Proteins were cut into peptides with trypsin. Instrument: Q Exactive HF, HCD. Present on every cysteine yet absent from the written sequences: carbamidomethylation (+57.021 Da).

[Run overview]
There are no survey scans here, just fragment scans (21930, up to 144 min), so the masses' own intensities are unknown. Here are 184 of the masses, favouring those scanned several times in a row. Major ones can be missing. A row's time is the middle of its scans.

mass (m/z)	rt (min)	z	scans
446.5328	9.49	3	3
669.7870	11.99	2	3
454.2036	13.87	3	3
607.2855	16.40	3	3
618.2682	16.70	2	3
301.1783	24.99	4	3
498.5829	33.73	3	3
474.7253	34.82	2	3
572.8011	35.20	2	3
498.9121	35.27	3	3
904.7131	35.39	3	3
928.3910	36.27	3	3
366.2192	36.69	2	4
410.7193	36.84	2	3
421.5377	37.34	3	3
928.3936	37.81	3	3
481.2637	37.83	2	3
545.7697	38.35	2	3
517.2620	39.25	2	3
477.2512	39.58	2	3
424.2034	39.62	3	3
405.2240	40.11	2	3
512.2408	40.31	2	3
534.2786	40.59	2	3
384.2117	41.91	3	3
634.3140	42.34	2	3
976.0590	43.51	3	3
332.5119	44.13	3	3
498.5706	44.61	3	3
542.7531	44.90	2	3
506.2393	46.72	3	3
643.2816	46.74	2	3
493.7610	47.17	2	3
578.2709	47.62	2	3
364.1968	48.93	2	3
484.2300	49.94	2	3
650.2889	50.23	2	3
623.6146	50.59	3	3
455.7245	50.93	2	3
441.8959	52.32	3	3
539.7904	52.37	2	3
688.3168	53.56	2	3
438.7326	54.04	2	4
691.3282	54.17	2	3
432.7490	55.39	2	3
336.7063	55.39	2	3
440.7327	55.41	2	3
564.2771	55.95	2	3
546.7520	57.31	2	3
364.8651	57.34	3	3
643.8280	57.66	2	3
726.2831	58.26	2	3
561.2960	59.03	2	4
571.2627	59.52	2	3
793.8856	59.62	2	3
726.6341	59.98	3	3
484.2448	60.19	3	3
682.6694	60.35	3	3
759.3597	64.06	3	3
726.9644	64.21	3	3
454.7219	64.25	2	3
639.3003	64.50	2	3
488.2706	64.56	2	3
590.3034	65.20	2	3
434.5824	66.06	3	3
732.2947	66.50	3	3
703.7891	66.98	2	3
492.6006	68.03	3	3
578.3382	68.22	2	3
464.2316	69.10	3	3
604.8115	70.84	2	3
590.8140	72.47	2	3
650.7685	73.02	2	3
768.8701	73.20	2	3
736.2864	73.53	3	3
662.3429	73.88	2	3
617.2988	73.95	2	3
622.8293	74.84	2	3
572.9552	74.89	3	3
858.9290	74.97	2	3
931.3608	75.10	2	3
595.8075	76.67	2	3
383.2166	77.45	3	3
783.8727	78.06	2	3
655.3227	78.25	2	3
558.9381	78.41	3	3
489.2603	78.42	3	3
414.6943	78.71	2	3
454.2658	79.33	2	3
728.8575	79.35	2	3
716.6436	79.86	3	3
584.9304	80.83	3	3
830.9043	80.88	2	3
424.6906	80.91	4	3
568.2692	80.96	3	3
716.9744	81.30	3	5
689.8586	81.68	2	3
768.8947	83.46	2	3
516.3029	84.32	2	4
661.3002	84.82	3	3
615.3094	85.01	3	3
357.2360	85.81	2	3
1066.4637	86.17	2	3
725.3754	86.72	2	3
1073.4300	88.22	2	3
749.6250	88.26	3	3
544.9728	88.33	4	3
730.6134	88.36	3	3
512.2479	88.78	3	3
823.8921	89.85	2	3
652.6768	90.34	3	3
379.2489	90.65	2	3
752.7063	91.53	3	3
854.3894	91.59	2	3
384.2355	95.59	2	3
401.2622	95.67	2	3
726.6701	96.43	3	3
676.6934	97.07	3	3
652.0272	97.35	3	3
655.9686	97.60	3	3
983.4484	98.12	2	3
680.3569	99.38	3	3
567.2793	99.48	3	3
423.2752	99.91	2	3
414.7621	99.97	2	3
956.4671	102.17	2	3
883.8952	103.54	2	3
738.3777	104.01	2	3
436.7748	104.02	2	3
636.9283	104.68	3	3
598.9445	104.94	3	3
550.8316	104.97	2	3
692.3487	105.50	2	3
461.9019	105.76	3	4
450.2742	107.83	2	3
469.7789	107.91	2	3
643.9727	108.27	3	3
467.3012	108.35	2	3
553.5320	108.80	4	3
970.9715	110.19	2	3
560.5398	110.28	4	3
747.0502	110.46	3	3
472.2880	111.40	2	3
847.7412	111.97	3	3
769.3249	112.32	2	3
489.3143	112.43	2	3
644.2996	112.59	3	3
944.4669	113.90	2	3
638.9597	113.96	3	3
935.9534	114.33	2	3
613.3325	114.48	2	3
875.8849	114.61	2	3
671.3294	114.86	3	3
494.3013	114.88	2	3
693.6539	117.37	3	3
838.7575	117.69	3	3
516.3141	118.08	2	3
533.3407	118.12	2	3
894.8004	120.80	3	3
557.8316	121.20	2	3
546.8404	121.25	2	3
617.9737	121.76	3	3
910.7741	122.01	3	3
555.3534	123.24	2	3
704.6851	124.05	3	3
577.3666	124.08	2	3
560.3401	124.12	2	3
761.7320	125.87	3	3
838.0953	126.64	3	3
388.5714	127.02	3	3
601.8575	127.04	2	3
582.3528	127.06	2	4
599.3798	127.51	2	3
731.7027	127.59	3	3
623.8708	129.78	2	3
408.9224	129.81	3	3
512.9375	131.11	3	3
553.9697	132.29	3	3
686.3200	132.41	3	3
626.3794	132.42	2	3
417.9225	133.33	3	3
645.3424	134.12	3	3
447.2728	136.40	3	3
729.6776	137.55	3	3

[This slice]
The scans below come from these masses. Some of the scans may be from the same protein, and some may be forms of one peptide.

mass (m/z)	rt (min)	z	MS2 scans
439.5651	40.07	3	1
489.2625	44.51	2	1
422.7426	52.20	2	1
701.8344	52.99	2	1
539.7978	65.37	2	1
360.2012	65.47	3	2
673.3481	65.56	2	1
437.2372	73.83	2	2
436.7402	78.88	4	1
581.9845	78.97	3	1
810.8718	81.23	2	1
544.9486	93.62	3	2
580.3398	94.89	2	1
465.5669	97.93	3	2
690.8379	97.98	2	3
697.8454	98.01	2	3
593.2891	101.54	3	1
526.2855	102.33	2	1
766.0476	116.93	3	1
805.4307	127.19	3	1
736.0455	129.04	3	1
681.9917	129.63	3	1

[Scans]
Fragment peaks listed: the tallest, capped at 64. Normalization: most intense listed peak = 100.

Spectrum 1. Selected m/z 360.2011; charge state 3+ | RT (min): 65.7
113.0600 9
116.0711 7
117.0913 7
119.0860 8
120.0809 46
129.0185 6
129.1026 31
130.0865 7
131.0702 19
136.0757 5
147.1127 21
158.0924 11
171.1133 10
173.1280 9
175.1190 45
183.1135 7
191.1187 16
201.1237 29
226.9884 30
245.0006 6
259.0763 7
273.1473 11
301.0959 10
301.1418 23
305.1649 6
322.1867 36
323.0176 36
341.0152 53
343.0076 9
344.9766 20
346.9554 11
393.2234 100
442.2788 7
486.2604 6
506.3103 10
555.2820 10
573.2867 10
Labelled peaks: 175.12 (y1 +R) | 322.19 (y2 +F) | 393.22 (y3 +A) | 506.31 (y4 +I) | 486.26 (b4) | 573.29 (b5 +S) | 158.09 (y1-17) | 305.16 (y2-17) | 555.28 (b5-18) | 173.13 (int. SI-28) | 183.11 (int. SI-18) | 201.12 (int. SI) | 120.08 (immonium F)
Likeliest peptide: KLDESIAFR
Chance of being right: 0.99

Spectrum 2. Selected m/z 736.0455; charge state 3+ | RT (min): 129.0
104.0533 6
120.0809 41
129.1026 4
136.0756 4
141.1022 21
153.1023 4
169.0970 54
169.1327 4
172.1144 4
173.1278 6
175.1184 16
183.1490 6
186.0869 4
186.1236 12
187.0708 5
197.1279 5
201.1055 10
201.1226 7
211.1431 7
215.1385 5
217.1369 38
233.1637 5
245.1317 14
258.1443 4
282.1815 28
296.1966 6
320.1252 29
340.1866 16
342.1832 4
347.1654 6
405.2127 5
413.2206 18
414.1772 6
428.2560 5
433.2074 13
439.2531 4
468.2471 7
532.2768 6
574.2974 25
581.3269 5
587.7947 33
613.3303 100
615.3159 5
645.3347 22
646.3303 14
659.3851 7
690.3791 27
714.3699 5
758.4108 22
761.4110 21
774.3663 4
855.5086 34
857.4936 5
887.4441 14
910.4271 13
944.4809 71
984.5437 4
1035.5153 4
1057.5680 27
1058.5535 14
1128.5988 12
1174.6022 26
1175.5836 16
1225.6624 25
Labelled peaks: 690.38 (y7) | 761.41 (y8 +A) | 1174.60 (y12) | 587.79 (y12^2) | 320.13 (b3 +GDF) | 433.21 (b4 +I) | 532.28 (b5 +V) | 1128.60 (b11) | 129.10 (y1-18) | 405.21 (a4) | 186.09 (int. AGG) | 258.14 (int. TVG) | 104.05 (immonium M) | 120.08 (immonium F)
Likeliest peptide: GDFIVLTVGEPMGQAGGTNTLK isolated at M+1
Chance of being right: 0.75
Competing matches: other (confidence 0.25)

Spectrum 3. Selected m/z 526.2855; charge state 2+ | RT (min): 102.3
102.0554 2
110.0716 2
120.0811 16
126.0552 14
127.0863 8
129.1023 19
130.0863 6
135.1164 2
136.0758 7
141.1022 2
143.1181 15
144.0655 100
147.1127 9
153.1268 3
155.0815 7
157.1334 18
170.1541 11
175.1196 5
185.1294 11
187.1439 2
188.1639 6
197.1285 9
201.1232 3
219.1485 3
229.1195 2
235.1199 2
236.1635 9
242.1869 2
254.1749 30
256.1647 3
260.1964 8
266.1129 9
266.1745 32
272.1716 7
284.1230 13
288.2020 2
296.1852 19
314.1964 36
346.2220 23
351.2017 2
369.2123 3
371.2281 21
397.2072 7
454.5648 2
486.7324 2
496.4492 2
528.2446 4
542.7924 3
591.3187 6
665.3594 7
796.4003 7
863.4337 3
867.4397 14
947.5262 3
Labelled peaks: 175.12 (y1 +R) | 288.20 (y2 +L) | 665.36 (y5 +FET) | 796.40 (y6 +M) | 867.44 (y7 +A) | 185.13 (b2 +AL) | 256.16 (b3 +A) | 157.13 (a2) | 102.06 (immonium E) | 120.08 (immonium F)
Likeliest peptide: ALAMFETLR
Chance of being right: 0.90

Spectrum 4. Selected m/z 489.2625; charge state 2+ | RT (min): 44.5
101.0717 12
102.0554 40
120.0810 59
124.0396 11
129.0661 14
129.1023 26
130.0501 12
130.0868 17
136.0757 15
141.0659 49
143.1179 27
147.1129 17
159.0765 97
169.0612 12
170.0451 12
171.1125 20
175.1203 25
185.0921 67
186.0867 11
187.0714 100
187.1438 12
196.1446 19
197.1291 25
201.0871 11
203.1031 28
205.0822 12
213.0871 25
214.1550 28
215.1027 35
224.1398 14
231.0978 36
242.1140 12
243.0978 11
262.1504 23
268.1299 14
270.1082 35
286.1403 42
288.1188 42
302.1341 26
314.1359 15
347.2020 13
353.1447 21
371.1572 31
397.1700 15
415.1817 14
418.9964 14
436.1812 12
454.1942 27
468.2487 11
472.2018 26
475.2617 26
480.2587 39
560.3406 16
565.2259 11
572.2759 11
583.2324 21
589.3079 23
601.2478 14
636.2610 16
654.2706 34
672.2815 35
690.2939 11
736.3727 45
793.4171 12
Labelled peaks: 175.12 (y1 +R) | 347.20 (y3 +AT) | 475.26 (y5 +GA) | 589.31 (y6 +N) | 736.37 (y7 +F) | 572.28 (y6-17) | 224.14 (b2-18) | 101.07 (a1) | 214.16 (a2) | 480.26 (precursor-18^2) | 120.08 (immonium F)
Likeliest peptide: QLFNGAATR
Chance of being right: 0.99

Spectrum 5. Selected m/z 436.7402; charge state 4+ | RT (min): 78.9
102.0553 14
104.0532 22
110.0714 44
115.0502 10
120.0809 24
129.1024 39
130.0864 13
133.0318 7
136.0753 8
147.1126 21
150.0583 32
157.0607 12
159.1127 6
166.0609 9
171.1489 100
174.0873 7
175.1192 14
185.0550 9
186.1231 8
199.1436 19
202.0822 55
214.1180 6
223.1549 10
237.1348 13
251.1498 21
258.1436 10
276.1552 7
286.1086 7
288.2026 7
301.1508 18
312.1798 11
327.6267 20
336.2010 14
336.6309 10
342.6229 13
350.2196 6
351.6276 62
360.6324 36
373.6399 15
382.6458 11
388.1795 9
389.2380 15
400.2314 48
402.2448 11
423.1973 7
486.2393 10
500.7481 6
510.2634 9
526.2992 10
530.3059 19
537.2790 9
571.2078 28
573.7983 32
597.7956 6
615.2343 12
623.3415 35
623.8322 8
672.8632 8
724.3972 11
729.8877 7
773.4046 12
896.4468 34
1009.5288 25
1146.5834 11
Labelled peaks: 147.11 (y1 +K) | 276.16 (y2 +E) | 389.24 (y3 +L) | 526.30 (y4 +H) | 312.18 (y5^2 +P) | 724.40 (y6 +T) | 896.45 (y8 +GD) | 1009.53 (y9 +L) | 1146.58 (y10 +H) | 573.80 (y10^2) | 672.86 (y12^2 +VV) | 729.89 (y13^2 +N) | 773.40 (y14^2 +S) | 199.14 (b2 +VV) | 129.10 (y1-18) | 130.09 (y1-17) | 258.14 (y2-18) | 171.15 (a2) | 301.15 (int. VSN) | 336.20 (int. VVH) | 350.22 (int. VHL) | 423.20 (int. HLGD) | 102.06 (immonium E) | 110.07 (immonium H)
Likeliest peptide: VVSNVVHLGDTPHLEK
Chance of being right: 0.99

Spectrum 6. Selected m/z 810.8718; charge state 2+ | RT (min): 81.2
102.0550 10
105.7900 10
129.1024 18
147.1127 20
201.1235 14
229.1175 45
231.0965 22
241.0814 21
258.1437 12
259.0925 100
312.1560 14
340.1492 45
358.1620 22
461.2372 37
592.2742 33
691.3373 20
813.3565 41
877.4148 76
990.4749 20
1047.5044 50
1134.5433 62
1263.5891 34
Labelled peaks: 147.11 (y1 +K) | 461.24 (y4 +DAQ) | 592.27 (y5 +M) | 691.34 (y6 +V) | 877.41 (y8 +GE) | 990.47 (y9 +L) | 1047.50 (y10 +G) | 1134.54 (y11 +S) | 1263.59 (y12 +E) | 259.09 (b2 +EE) | 358.16 (b3 +V) | 129.10 (y1-18) | 258.14 (y2-17) | 241.08 (b2-18) | 340.15 (b3-18) | 102.06 (a1) | 231.10 (a2) | 201.12 (int. EV-28) | 229.12 (int. EV)
Likeliest peptide: EEVESGLGEVMDAQK
Chance of being right: 0.99

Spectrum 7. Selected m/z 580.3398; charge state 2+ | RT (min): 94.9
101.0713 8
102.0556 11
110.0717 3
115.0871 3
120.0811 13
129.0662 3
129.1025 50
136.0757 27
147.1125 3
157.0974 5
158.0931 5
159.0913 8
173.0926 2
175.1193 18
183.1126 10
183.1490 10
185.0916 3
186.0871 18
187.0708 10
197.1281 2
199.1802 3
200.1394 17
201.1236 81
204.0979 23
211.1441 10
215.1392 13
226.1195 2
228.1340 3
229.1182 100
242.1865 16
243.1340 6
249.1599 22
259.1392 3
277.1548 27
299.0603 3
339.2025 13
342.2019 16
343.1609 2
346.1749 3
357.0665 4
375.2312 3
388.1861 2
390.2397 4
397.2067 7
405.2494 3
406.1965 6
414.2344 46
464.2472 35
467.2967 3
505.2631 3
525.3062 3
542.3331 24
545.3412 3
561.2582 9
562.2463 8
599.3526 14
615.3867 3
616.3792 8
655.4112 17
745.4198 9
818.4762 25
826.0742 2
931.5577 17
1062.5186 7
Labelled peaks: 204.10 (y2 +QG) | 414.23 (y4 +PI) | 542.33 (y5 +K) | 655.41 (y6 +L) | 818.48 (y7 +Y) | 931.56 (y8 +I) | 229.12 (b2 +VE) | 342.20 (b3 +I) | 505.26 (b4 +Y) | 186.09 (y2-18) | 187.07 (y2-17) | 397.21 (y4-17) | 525.31 (y5-17) | 201.12 (a2) | 183.15 (int. PI-28) | 211.14 (int. PI) | 215.14 (int. EI-28) | 242.19 (int. LK) | 243.13 (int. EI) | 249.16 (int. IY-28) | 277.15 (int. IY) | 339.20 (int. PIQ) | 388.19 (int. EIY-18) | 390.24 (int. IYL) | 405.25 (int. YLK) | 406.20 (int. EIY) | 467.30 (int. KPIQ) | 101.07 (immonium Q) | 102.06 (immonium E) | 136.08 (immonium Y)
Likeliest peptide: VEIYLKPIQG
Chance of being right: 0.99

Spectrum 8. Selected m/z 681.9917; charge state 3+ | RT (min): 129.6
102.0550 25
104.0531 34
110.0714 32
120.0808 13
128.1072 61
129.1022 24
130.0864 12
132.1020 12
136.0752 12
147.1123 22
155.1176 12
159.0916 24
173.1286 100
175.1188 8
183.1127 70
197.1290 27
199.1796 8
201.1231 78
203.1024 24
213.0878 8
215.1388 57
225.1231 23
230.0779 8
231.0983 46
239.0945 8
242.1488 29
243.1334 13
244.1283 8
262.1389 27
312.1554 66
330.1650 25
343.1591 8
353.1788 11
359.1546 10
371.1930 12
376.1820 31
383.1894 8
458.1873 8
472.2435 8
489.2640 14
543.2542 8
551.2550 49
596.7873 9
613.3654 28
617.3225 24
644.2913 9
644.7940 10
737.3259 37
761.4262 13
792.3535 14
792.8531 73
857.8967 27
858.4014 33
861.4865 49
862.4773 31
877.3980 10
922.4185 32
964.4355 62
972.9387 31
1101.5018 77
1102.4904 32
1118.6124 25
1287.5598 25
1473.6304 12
Labelled peaks: 147.11 (y1 +K) | 262.14 (y2 +D) | 376.18 (y3 +N) | 489.26 (y4 +L) | 617.32 (y6 +GA) | 877.40 (y8 +ME) | 964.44 (y9 +S) | 1101.50 (y10 +H) | 551.26 (y10^2) | 1287.56 (y11 +W) | 644.29 (y11^2) | 1473.63 (y12 +W) | 737.33 (y12^2) | 857.90 (y14^2 +IQ) | 922.42 (y15^2 +E) | 972.94 (y16^2 +T) | 201.12 (b2 +VT) | 330.17 (b3 +E) | 129.10 (y1-18) | 130.09 (y1-17) | 244.13 (y2-18) | 359.15 (y3-17) | 472.24 (y4-17) | 792.35 (y13-18^2) | 792.85 (y13-17^2) | 183.11 (b2-18) | 312.16 (b3-18) | 173.13 (a2) | 203.10 (int. TE-28) | 213.09 (int. TE-18) | 215.14 (int. EI-28) | 225.12 (int. EI-18) | 230.08 (int. ND) | 231.10 (int. TE) | 242.15 (int. IQ) | 243.13 (int. EI) | 343.16 (int. LND) | 353.18 (int. EIQ-18) | 371.19 (int. EIQ) | 102.06 (immonium E) | 104.05 (immonium M) | 110.07 (immonium H) | 159.09 (immonium W) | 644.79 (y11^2 13C) | 858.40 (y14^2 13C)
Likeliest peptide: VTEIQWWHSMEGALNDK
Chance of being right: 0.99

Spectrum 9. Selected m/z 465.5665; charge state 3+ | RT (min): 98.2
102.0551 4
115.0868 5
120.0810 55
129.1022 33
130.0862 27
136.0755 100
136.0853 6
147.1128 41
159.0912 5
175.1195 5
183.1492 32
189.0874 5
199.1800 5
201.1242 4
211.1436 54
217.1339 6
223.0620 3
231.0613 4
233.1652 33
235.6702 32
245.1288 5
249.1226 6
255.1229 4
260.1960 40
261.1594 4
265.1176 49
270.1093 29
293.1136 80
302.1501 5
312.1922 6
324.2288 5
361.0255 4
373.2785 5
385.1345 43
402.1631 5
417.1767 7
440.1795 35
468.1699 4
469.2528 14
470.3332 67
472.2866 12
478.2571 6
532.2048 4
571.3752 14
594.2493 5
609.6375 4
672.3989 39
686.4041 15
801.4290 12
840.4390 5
Labelled peaks: -
Likeliest peptide: not identified

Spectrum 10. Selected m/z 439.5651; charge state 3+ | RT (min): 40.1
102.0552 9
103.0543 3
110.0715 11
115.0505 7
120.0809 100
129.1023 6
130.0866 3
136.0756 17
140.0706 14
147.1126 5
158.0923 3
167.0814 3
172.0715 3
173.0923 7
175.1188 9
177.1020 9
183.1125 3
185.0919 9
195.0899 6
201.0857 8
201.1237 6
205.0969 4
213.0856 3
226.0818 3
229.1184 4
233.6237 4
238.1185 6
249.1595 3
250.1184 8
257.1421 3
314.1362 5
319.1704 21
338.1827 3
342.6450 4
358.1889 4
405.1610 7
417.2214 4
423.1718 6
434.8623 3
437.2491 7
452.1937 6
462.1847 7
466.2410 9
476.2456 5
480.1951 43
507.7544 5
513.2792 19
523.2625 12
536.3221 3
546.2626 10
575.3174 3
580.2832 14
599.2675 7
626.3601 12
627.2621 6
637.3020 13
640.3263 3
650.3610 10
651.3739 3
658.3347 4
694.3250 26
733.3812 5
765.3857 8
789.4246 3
Labelled peaks: 175.12 (y1 +R) | 417.22 (y3 +QN) | 546.26 (y4 +E) | 658.33 (b6) | 158.09 (y1-17) | 640.33 (b6-18) | 102.06 (immonium E)
Likeliest peptide: KGEIETIEQNR
Chance of being right: 0.90

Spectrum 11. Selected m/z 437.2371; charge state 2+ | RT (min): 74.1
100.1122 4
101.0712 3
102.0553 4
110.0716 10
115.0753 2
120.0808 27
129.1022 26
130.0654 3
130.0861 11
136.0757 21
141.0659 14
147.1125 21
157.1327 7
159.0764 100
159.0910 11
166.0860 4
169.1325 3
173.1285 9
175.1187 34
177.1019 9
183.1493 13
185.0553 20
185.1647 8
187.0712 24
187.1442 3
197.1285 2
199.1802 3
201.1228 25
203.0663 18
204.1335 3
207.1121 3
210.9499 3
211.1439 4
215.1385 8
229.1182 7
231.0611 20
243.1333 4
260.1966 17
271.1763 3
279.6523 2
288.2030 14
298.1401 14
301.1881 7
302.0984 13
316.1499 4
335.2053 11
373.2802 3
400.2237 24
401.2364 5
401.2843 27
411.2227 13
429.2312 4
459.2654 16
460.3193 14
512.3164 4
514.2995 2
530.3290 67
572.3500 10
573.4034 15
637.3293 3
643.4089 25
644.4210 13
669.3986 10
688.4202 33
Labelled peaks: 175.12 (y1 +R) | 288.20 (y2 +L) | 401.28 (y3 +L) | 530.33 (y4 +E) | 643.41 (y5 +I) | 231.06 (b2 +DD) | 271.18 (y2-17) | 512.32 (y4-18) | 203.07 (a2) | 316.15 (a3) | 102.06 (immonium E)
Likeliest peptide: DDIELLR
Chance of being right: 0.98

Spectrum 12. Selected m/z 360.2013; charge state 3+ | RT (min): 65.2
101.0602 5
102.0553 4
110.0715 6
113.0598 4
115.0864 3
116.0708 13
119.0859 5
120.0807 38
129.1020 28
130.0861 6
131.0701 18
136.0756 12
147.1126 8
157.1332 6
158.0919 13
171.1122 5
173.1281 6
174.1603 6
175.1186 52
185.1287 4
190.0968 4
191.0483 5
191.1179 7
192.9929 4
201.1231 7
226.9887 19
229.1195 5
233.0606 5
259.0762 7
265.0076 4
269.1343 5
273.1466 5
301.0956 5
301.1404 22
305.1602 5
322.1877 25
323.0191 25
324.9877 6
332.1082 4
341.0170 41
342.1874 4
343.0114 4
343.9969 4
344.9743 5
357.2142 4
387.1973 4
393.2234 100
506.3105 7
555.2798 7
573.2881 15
Same precursor as scan 1. Recurring here: that scan's b5, y1, y2, y3 and y4.
Labelled peaks: 175.12 (y1 +R) | 322.19 (y2 +F) | 393.22 (y3 +A) | 506.31 (y4 +I) | 357.21 (b3 +KLD) | 573.29 (b5 +ES) | 158.09 (y1-17) | 305.16 (y2-17) | 555.28 (b5-18) | 157.13 (int. IA-28) | 173.13 (int. SI-28) | 185.13 (int. IA) | 201.12 (int. SI) | 229.12 (int. LD) | 332.11 (int. DES) | 102.06 (immonium E) | 120.08 (immonium F)
Likeliest peptide: KLDESIAFR
Chance of being right: 0.99

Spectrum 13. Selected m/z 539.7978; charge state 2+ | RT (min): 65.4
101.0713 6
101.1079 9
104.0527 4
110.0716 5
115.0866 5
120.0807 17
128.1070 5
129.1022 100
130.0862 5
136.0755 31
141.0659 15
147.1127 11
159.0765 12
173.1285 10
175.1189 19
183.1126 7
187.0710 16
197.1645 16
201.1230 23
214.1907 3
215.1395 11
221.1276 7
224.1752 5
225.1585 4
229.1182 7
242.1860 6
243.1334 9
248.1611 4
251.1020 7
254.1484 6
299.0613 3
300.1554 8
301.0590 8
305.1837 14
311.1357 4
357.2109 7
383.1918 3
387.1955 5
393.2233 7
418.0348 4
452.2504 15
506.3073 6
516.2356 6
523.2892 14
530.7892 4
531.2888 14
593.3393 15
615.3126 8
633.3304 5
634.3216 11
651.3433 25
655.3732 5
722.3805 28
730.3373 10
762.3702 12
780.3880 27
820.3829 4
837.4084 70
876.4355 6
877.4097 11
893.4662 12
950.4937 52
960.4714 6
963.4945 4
The same neutral mass as scan 1, at another charge and at about the same time. Shared peaks include that scan's y1, y3 and y4.
Labelled peaks: 175.12 (y1 +R) | 393.22 (y3 +AF) | 506.31 (y4 +I) | 593.34 (y5 +S) | 722.38 (y6 +E) | 837.41 (y7 +D) | 950.49 (y8 +L) | 242.19 (b2 +KL) | 357.21 (b3 +D) | 820.38 (y7-17) | 224.18 (b2-18) | 225.16 (b2-17) | 101.11 (a1) | 214.19 (a2) | 530.79 (precursor-18^2) | 531.29 (precursor-17^2) | 120.08 (immonium F)
Likeliest peptide: KLDESIAFR
Chance of being right: 0.99

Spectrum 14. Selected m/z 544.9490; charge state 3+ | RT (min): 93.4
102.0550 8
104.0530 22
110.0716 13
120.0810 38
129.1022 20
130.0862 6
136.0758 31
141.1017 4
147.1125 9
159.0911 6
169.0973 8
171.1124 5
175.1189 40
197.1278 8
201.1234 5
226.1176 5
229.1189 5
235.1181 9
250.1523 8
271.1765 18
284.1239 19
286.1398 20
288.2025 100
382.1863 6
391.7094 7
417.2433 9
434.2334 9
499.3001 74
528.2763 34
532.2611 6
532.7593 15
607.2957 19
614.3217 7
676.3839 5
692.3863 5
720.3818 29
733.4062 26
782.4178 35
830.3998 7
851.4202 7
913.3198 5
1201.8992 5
Labelled peaks: 175.12 (y1 +R) | 499.30 (y4 +PVQ) | 250.15 (y4^2) | 614.32 (y5 +D) | 782.42 (y7 +PA) | 391.71 (y7^2) | 382.19 (b3 +FPH) | 607.30 (b5 +PQ) | 720.38 (b6 +L) | 851.42 (b7 +M) | 692.39 (a6) | 141.10 (int. PA-28) | 169.10 (int. PA) | 197.13 (int. PV) | 226.12 (int. PQ) | 235.12 (int. PH) | 284.12 (int. PAD) | 104.05 (immonium M) | 110.07 (immonium H) | 120.08 (immonium F)
Likeliest peptide: FPHPQLMPADPVQR
Chance of being right: 0.99

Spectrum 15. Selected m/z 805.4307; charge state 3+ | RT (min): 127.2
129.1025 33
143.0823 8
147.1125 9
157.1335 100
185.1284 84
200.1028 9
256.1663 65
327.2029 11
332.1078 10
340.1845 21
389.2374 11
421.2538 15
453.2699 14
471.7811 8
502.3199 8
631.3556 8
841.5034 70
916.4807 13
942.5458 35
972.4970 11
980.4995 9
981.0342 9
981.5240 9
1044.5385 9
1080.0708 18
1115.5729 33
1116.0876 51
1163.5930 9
Labelled peaks: 147.11 (y1 +K) | 389.24 (y3 +IE) | 502.32 (y4 +I) | 631.36 (y5 +E) | 841.50 (y7 +PI) | 421.25 (y7^2) | 942.55 (y8 +T) | 471.78 (y8^2) | 916.48 (y16^2) | 980.50 (y17^2 +Q) | 1044.54 (y18^2 +Q) | 1080.07 (y19^2 +A) | 185.13 (b2 +AL) | 256.17 (b3 +A) | 327.20 (b4 +A) | 1115.57 (b11) | 129.10 (y1-18) | 1163.59 (y21-17^2) | 157.13 (a2) | 143.08 (int. AA) | 200.10 (int. AQ) | 340.18 (int. PIE) | 453.27 (int. PIEI)
Likeliest peptide: ALAAQQAGEFKDEITPIEIIEK
Chance of being right: 0.99

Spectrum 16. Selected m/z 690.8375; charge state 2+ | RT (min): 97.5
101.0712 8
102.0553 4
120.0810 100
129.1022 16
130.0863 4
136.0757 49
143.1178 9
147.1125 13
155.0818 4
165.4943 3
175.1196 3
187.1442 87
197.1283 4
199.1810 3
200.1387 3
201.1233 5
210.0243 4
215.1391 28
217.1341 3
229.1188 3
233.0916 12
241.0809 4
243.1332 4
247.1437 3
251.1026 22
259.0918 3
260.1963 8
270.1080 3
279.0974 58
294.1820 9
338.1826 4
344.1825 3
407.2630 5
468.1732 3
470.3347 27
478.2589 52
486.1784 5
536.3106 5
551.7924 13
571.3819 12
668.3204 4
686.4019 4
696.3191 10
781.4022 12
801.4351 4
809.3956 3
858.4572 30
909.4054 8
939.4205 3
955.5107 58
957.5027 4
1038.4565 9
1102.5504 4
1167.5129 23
Labelled peaks: 147.11 (y1 +K) | 260.20 (y2 +I) | 470.33 (y4 +PI) | 571.38 (y5 +T) | 686.40 (y6 +D) | 801.44 (y7 +D) | 858.46 (y8 +G) | 955.51 (y9 +P) | 478.26 (y9^2) | 551.79 (y10^2 +F) | 279.10 (b2 +YD) | 129.10 (y1-18) | 130.09 (y1-17) | 251.10 (a2) | 155.08 (int. PG) | 270.11 (int. PGD) | 120.08 (immonium F) | 136.08 (immonium Y)
Likeliest peptide: YDFPGDDTPIIK
Chance of being right: 0.99

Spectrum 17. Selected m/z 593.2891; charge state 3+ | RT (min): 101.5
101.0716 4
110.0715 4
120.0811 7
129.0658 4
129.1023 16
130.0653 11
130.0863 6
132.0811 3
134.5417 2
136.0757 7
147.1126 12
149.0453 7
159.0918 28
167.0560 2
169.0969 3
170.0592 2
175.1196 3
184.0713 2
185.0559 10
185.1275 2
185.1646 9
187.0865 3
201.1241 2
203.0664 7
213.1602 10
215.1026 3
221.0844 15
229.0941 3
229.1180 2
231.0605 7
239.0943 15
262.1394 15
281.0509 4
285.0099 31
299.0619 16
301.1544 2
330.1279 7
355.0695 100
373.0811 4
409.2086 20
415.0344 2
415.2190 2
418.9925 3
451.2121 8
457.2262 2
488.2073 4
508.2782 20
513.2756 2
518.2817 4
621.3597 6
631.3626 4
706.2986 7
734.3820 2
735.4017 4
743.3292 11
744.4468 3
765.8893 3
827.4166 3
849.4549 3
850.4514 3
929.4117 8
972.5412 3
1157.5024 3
Labelled peaks: 147.11 (y1 +K) | 262.14 (y2 +D) | 409.21 (y3 +F) | 508.28 (y4 +V) | 621.36 (y5 +L) | 735.40 (y6 +N) | 849.45 (y7 +N) | 231.06 (b2 +DD) | 488.21 (b4 +TR) | 743.33 (b7 +PTG) | 929.41 (b8 +W) | 1157.50 (b10 +NN) | 129.10 (y1-18) | 130.09 (y1-17) | 765.89 (y13-17^2) | 203.07 (a2) | 120.08 (immonium F) | 159.09 (immonium W) | 850.45 (y7 13C)
Likeliest peptide: DDTRPTGWNNLVFDK
Chance of being right: 0.99

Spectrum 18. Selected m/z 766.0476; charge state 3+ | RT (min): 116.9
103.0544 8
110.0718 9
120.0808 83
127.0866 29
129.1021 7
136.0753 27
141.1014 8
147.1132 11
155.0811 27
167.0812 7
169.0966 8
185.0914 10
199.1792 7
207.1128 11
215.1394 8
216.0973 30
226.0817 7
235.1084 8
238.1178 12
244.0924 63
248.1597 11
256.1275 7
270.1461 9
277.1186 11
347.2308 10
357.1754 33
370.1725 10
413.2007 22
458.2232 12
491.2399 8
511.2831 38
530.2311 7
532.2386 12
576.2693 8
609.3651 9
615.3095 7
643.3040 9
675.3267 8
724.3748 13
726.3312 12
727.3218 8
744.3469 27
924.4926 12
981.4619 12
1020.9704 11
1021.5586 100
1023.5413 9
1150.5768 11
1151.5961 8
Labelled peaks: 147.11 (y1 +K) | 248.16 (y2 +T) | 347.23 (y3 +V) | 609.37 (y5 +YV) | 724.37 (y6 +D) | 924.49 (y8 +SI) | 1021.56 (y9 +P) | 511.28 (y9^2) | 1150.58 (y10 +E) | 244.09 (b2 +NE) | 357.18 (b3 +I) | 458.22 (b4 +T) | 643.30 (b7 +GGA) | 744.35 (b8 +T) | 129.10 (y1-18) | 215.14 (y4-17^2) | 226.08 (b2-18) | 726.33 (b8-18) | 727.32 (b8-17) | 981.46 (b11-18) | 216.10 (a2) | 615.31 (a7) | 141.10 (int. PA-28) | 167.08 (int. PS-18) | 169.10 (int. PA) | 185.09 (int. PS) | 207.11 (int. SF-28) | 235.11 (int. SF) | 238.12 (int. PAS-18) | 256.13 (int. PAS) | 270.15 (int. ATP) | 277.12 (int. FE) | 413.20 (int. PSID) | 532.24 (int. PASFE) | 576.27 (int. PSIDY) | 120.08 (immonium F) | 136.08 (immonium Y)
Likeliest peptide: NEITGGATPASFEPSIDYVVTK
Chance of being right: 0.99

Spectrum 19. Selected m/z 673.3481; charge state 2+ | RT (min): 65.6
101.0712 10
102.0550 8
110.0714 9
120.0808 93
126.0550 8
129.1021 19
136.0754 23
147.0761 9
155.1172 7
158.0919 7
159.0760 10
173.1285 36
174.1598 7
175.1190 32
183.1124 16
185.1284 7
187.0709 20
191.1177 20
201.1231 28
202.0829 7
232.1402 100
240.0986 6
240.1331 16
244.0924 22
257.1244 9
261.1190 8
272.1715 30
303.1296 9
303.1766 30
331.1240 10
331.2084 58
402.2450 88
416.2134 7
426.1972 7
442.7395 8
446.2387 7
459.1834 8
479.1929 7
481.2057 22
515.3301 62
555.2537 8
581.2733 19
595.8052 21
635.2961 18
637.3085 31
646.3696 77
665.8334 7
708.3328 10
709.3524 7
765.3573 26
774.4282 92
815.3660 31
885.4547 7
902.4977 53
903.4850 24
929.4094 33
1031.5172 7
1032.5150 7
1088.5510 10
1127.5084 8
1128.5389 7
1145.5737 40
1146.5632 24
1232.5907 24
Labelled peaks: 175.12 (y1 +R) | 232.14 (y2 +G) | 331.21 (y3 +V) | 402.25 (y4 +A) | 515.33 (y5 +L) | 646.37 (y6 +M) | 774.43 (y7 +Q) | 1088.55 (y10 +GEQ) | 1145.57 (y11 +G) | 201.12 (b2 +LS) | 158.09 (y1-17) | 885.45 (y8-17) | 1128.54 (y11-17) | 183.11 (b2-18) | 240.13 (b3-18) | 426.20 (b5-18) | 173.13 (a2) | 159.08 (int. GE-28) | 185.13 (int. LA) | 187.07 (int. GE) | 202.08 (int. SGG) | 244.09 (int. GGE) | 257.12 (int. QQ) | 331.12 (int. SGGE) | 101.07 (immonium Q) | 102.06 (immonium E)
Likeliest peptide: LSGGEQQMLAVGR
Chance of being right: 0.99

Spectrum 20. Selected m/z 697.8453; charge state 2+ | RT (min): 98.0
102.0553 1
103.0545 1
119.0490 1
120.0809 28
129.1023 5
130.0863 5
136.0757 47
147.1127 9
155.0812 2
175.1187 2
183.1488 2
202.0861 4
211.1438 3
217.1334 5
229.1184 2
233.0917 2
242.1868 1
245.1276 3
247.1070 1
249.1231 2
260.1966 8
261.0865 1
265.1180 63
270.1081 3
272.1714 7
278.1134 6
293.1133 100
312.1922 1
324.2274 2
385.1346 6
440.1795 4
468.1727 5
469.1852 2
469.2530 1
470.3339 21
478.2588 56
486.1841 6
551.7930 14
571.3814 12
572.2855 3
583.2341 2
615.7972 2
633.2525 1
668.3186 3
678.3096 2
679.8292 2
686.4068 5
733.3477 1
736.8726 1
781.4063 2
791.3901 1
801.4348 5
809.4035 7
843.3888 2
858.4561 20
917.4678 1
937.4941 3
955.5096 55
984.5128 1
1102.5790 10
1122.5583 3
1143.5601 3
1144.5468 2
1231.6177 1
Labelled peaks: -
Likeliest peptide: unassigned

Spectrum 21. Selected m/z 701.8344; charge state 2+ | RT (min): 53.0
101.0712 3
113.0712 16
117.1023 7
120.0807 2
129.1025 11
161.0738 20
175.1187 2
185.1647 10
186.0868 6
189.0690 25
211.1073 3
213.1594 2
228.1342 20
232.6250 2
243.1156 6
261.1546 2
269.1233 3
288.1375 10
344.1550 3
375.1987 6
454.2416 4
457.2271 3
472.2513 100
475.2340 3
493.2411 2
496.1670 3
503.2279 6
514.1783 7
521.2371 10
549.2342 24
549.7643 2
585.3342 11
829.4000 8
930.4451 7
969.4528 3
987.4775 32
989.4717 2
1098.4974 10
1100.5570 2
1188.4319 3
Labelled peaks: 261.15 (y3 +GGK) | 375.20 (y5 +GG) | 472.25 (y6 +P) | 585.33 (y7 +I) | 829.40 (y9 +ED) | 930.45 (y10 +T) | 987.48 (y11 +G) | 189.07 (b2 +GM) | 288.14 (b3 +V) | 129.10 (y1-18) | 1098.50 (y12-17) | 161.07 (a2) | 186.09 (int. QG) | 228.13 (int. VQ) | 269.12 (int. PGGG) | 101.07 (immonium Q)
Likeliest peptide: GMVQGTEDIPGGGGK
Chance of being right: 0.99

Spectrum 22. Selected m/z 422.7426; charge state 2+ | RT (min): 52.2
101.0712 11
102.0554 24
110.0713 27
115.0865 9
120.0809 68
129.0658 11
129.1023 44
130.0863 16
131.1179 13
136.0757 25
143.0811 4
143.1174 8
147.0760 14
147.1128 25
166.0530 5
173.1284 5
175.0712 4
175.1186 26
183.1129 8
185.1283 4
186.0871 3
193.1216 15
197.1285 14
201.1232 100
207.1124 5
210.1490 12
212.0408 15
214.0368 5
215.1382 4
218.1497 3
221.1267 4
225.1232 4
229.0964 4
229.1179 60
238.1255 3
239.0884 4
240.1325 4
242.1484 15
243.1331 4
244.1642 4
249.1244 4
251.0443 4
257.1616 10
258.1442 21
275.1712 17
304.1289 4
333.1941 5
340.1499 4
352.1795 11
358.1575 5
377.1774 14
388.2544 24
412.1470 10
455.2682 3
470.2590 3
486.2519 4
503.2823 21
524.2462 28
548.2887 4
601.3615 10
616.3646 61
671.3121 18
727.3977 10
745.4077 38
Labelled peaks: 147.11 (y1 +K) | 275.17 (y2 +Q) | 388.25 (y3 +L) | 503.28 (y4 +D) | 616.36 (y5 +L) | 745.41 (y6 +E) | 229.12 (b2 +VE) | 129.10 (y1-18) | 130.09 (y1-17) | 257.16 (y2-18) | 258.14 (y2-17) | 486.25 (y4-17) | 727.40 (y6-18) | 201.12 (a2) | 215.14 (int. EL-28) | 225.12 (int. EL-18) | 242.15 (int. LQ) | 243.13 (int. EL) | 340.15 (int. ELD-18) | 358.16 (int. ELD) | 470.26 (int. LDLQ) | 101.07 (immonium Q) | 102.06 (immonium E)
Likeliest peptide: VELDLQK
Chance of being right: 0.99

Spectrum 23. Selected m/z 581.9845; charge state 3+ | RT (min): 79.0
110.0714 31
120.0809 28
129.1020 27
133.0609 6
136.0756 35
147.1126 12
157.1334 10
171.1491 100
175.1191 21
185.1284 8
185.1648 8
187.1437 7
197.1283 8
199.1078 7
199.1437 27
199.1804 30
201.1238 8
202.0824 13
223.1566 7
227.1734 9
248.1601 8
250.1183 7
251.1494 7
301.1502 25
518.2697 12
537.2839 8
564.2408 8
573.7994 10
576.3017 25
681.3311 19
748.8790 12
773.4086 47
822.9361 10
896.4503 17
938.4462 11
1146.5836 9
Same neutral mass as scan 5, at another charge and at about the same time. Shared peaks include that scan's b2, y1, y8, y10, y10^2 and y14^2.
Labelled peaks: 147.11 (y1 +K) | 896.45 (y8) | 1146.58 (y10 +HL) | 573.80 (y10^2) | 773.41 (y14^2) | 822.94 (y15^2 +V) | 199.14 (b2 +VV) | 129.10 (y1-18) | 171.15 (a2) | 576.30 (precursor-17^3) | 199.11 (int. TP) | 202.08 (int. SN) | 223.16 (int. HL-28) | 251.15 (int. HL) | 301.15 (int. VSN) | 110.07 (immonium H)
Likeliest peptide: VVSNVVHLGDTPHLEK
Chance of being right: 0.90

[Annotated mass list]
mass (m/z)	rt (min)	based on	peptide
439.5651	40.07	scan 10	KGEIETIEQNR
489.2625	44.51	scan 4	QLFNGAATR
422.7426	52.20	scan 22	VELDLQK
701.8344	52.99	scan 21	GMVQGTEDIPGGGGK
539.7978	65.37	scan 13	KLDESIAFR
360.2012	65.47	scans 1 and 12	KLDESIAFR
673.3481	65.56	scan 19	LSGGEQQMLAVGR
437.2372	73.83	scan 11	DDIELLR
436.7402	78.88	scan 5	VVSNVVHLGDTPHLEK
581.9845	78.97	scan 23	VVSNVVHLGDTPHLEK
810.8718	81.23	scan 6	EEVESGLGEVMDAQK
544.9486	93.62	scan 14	FPHPQLMPADPVQR
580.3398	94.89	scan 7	VEIYLKPIQG
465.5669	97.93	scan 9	no label
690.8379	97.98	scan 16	YDFPGDDTPIIK
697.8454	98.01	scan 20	no label
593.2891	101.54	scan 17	DDTRPTGWNNLVFDK
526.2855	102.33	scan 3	ALAMFETLR
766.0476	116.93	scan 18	NEITGGATPASFEPSIDYVVTK
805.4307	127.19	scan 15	ALAAQQAGEFKDEITPIEIIEK
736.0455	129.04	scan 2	GDFIVLTVGEPMGQAGGTNTLK isolated at M+1 (uncertain)
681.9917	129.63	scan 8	VTEIQWWHSMEGALNDK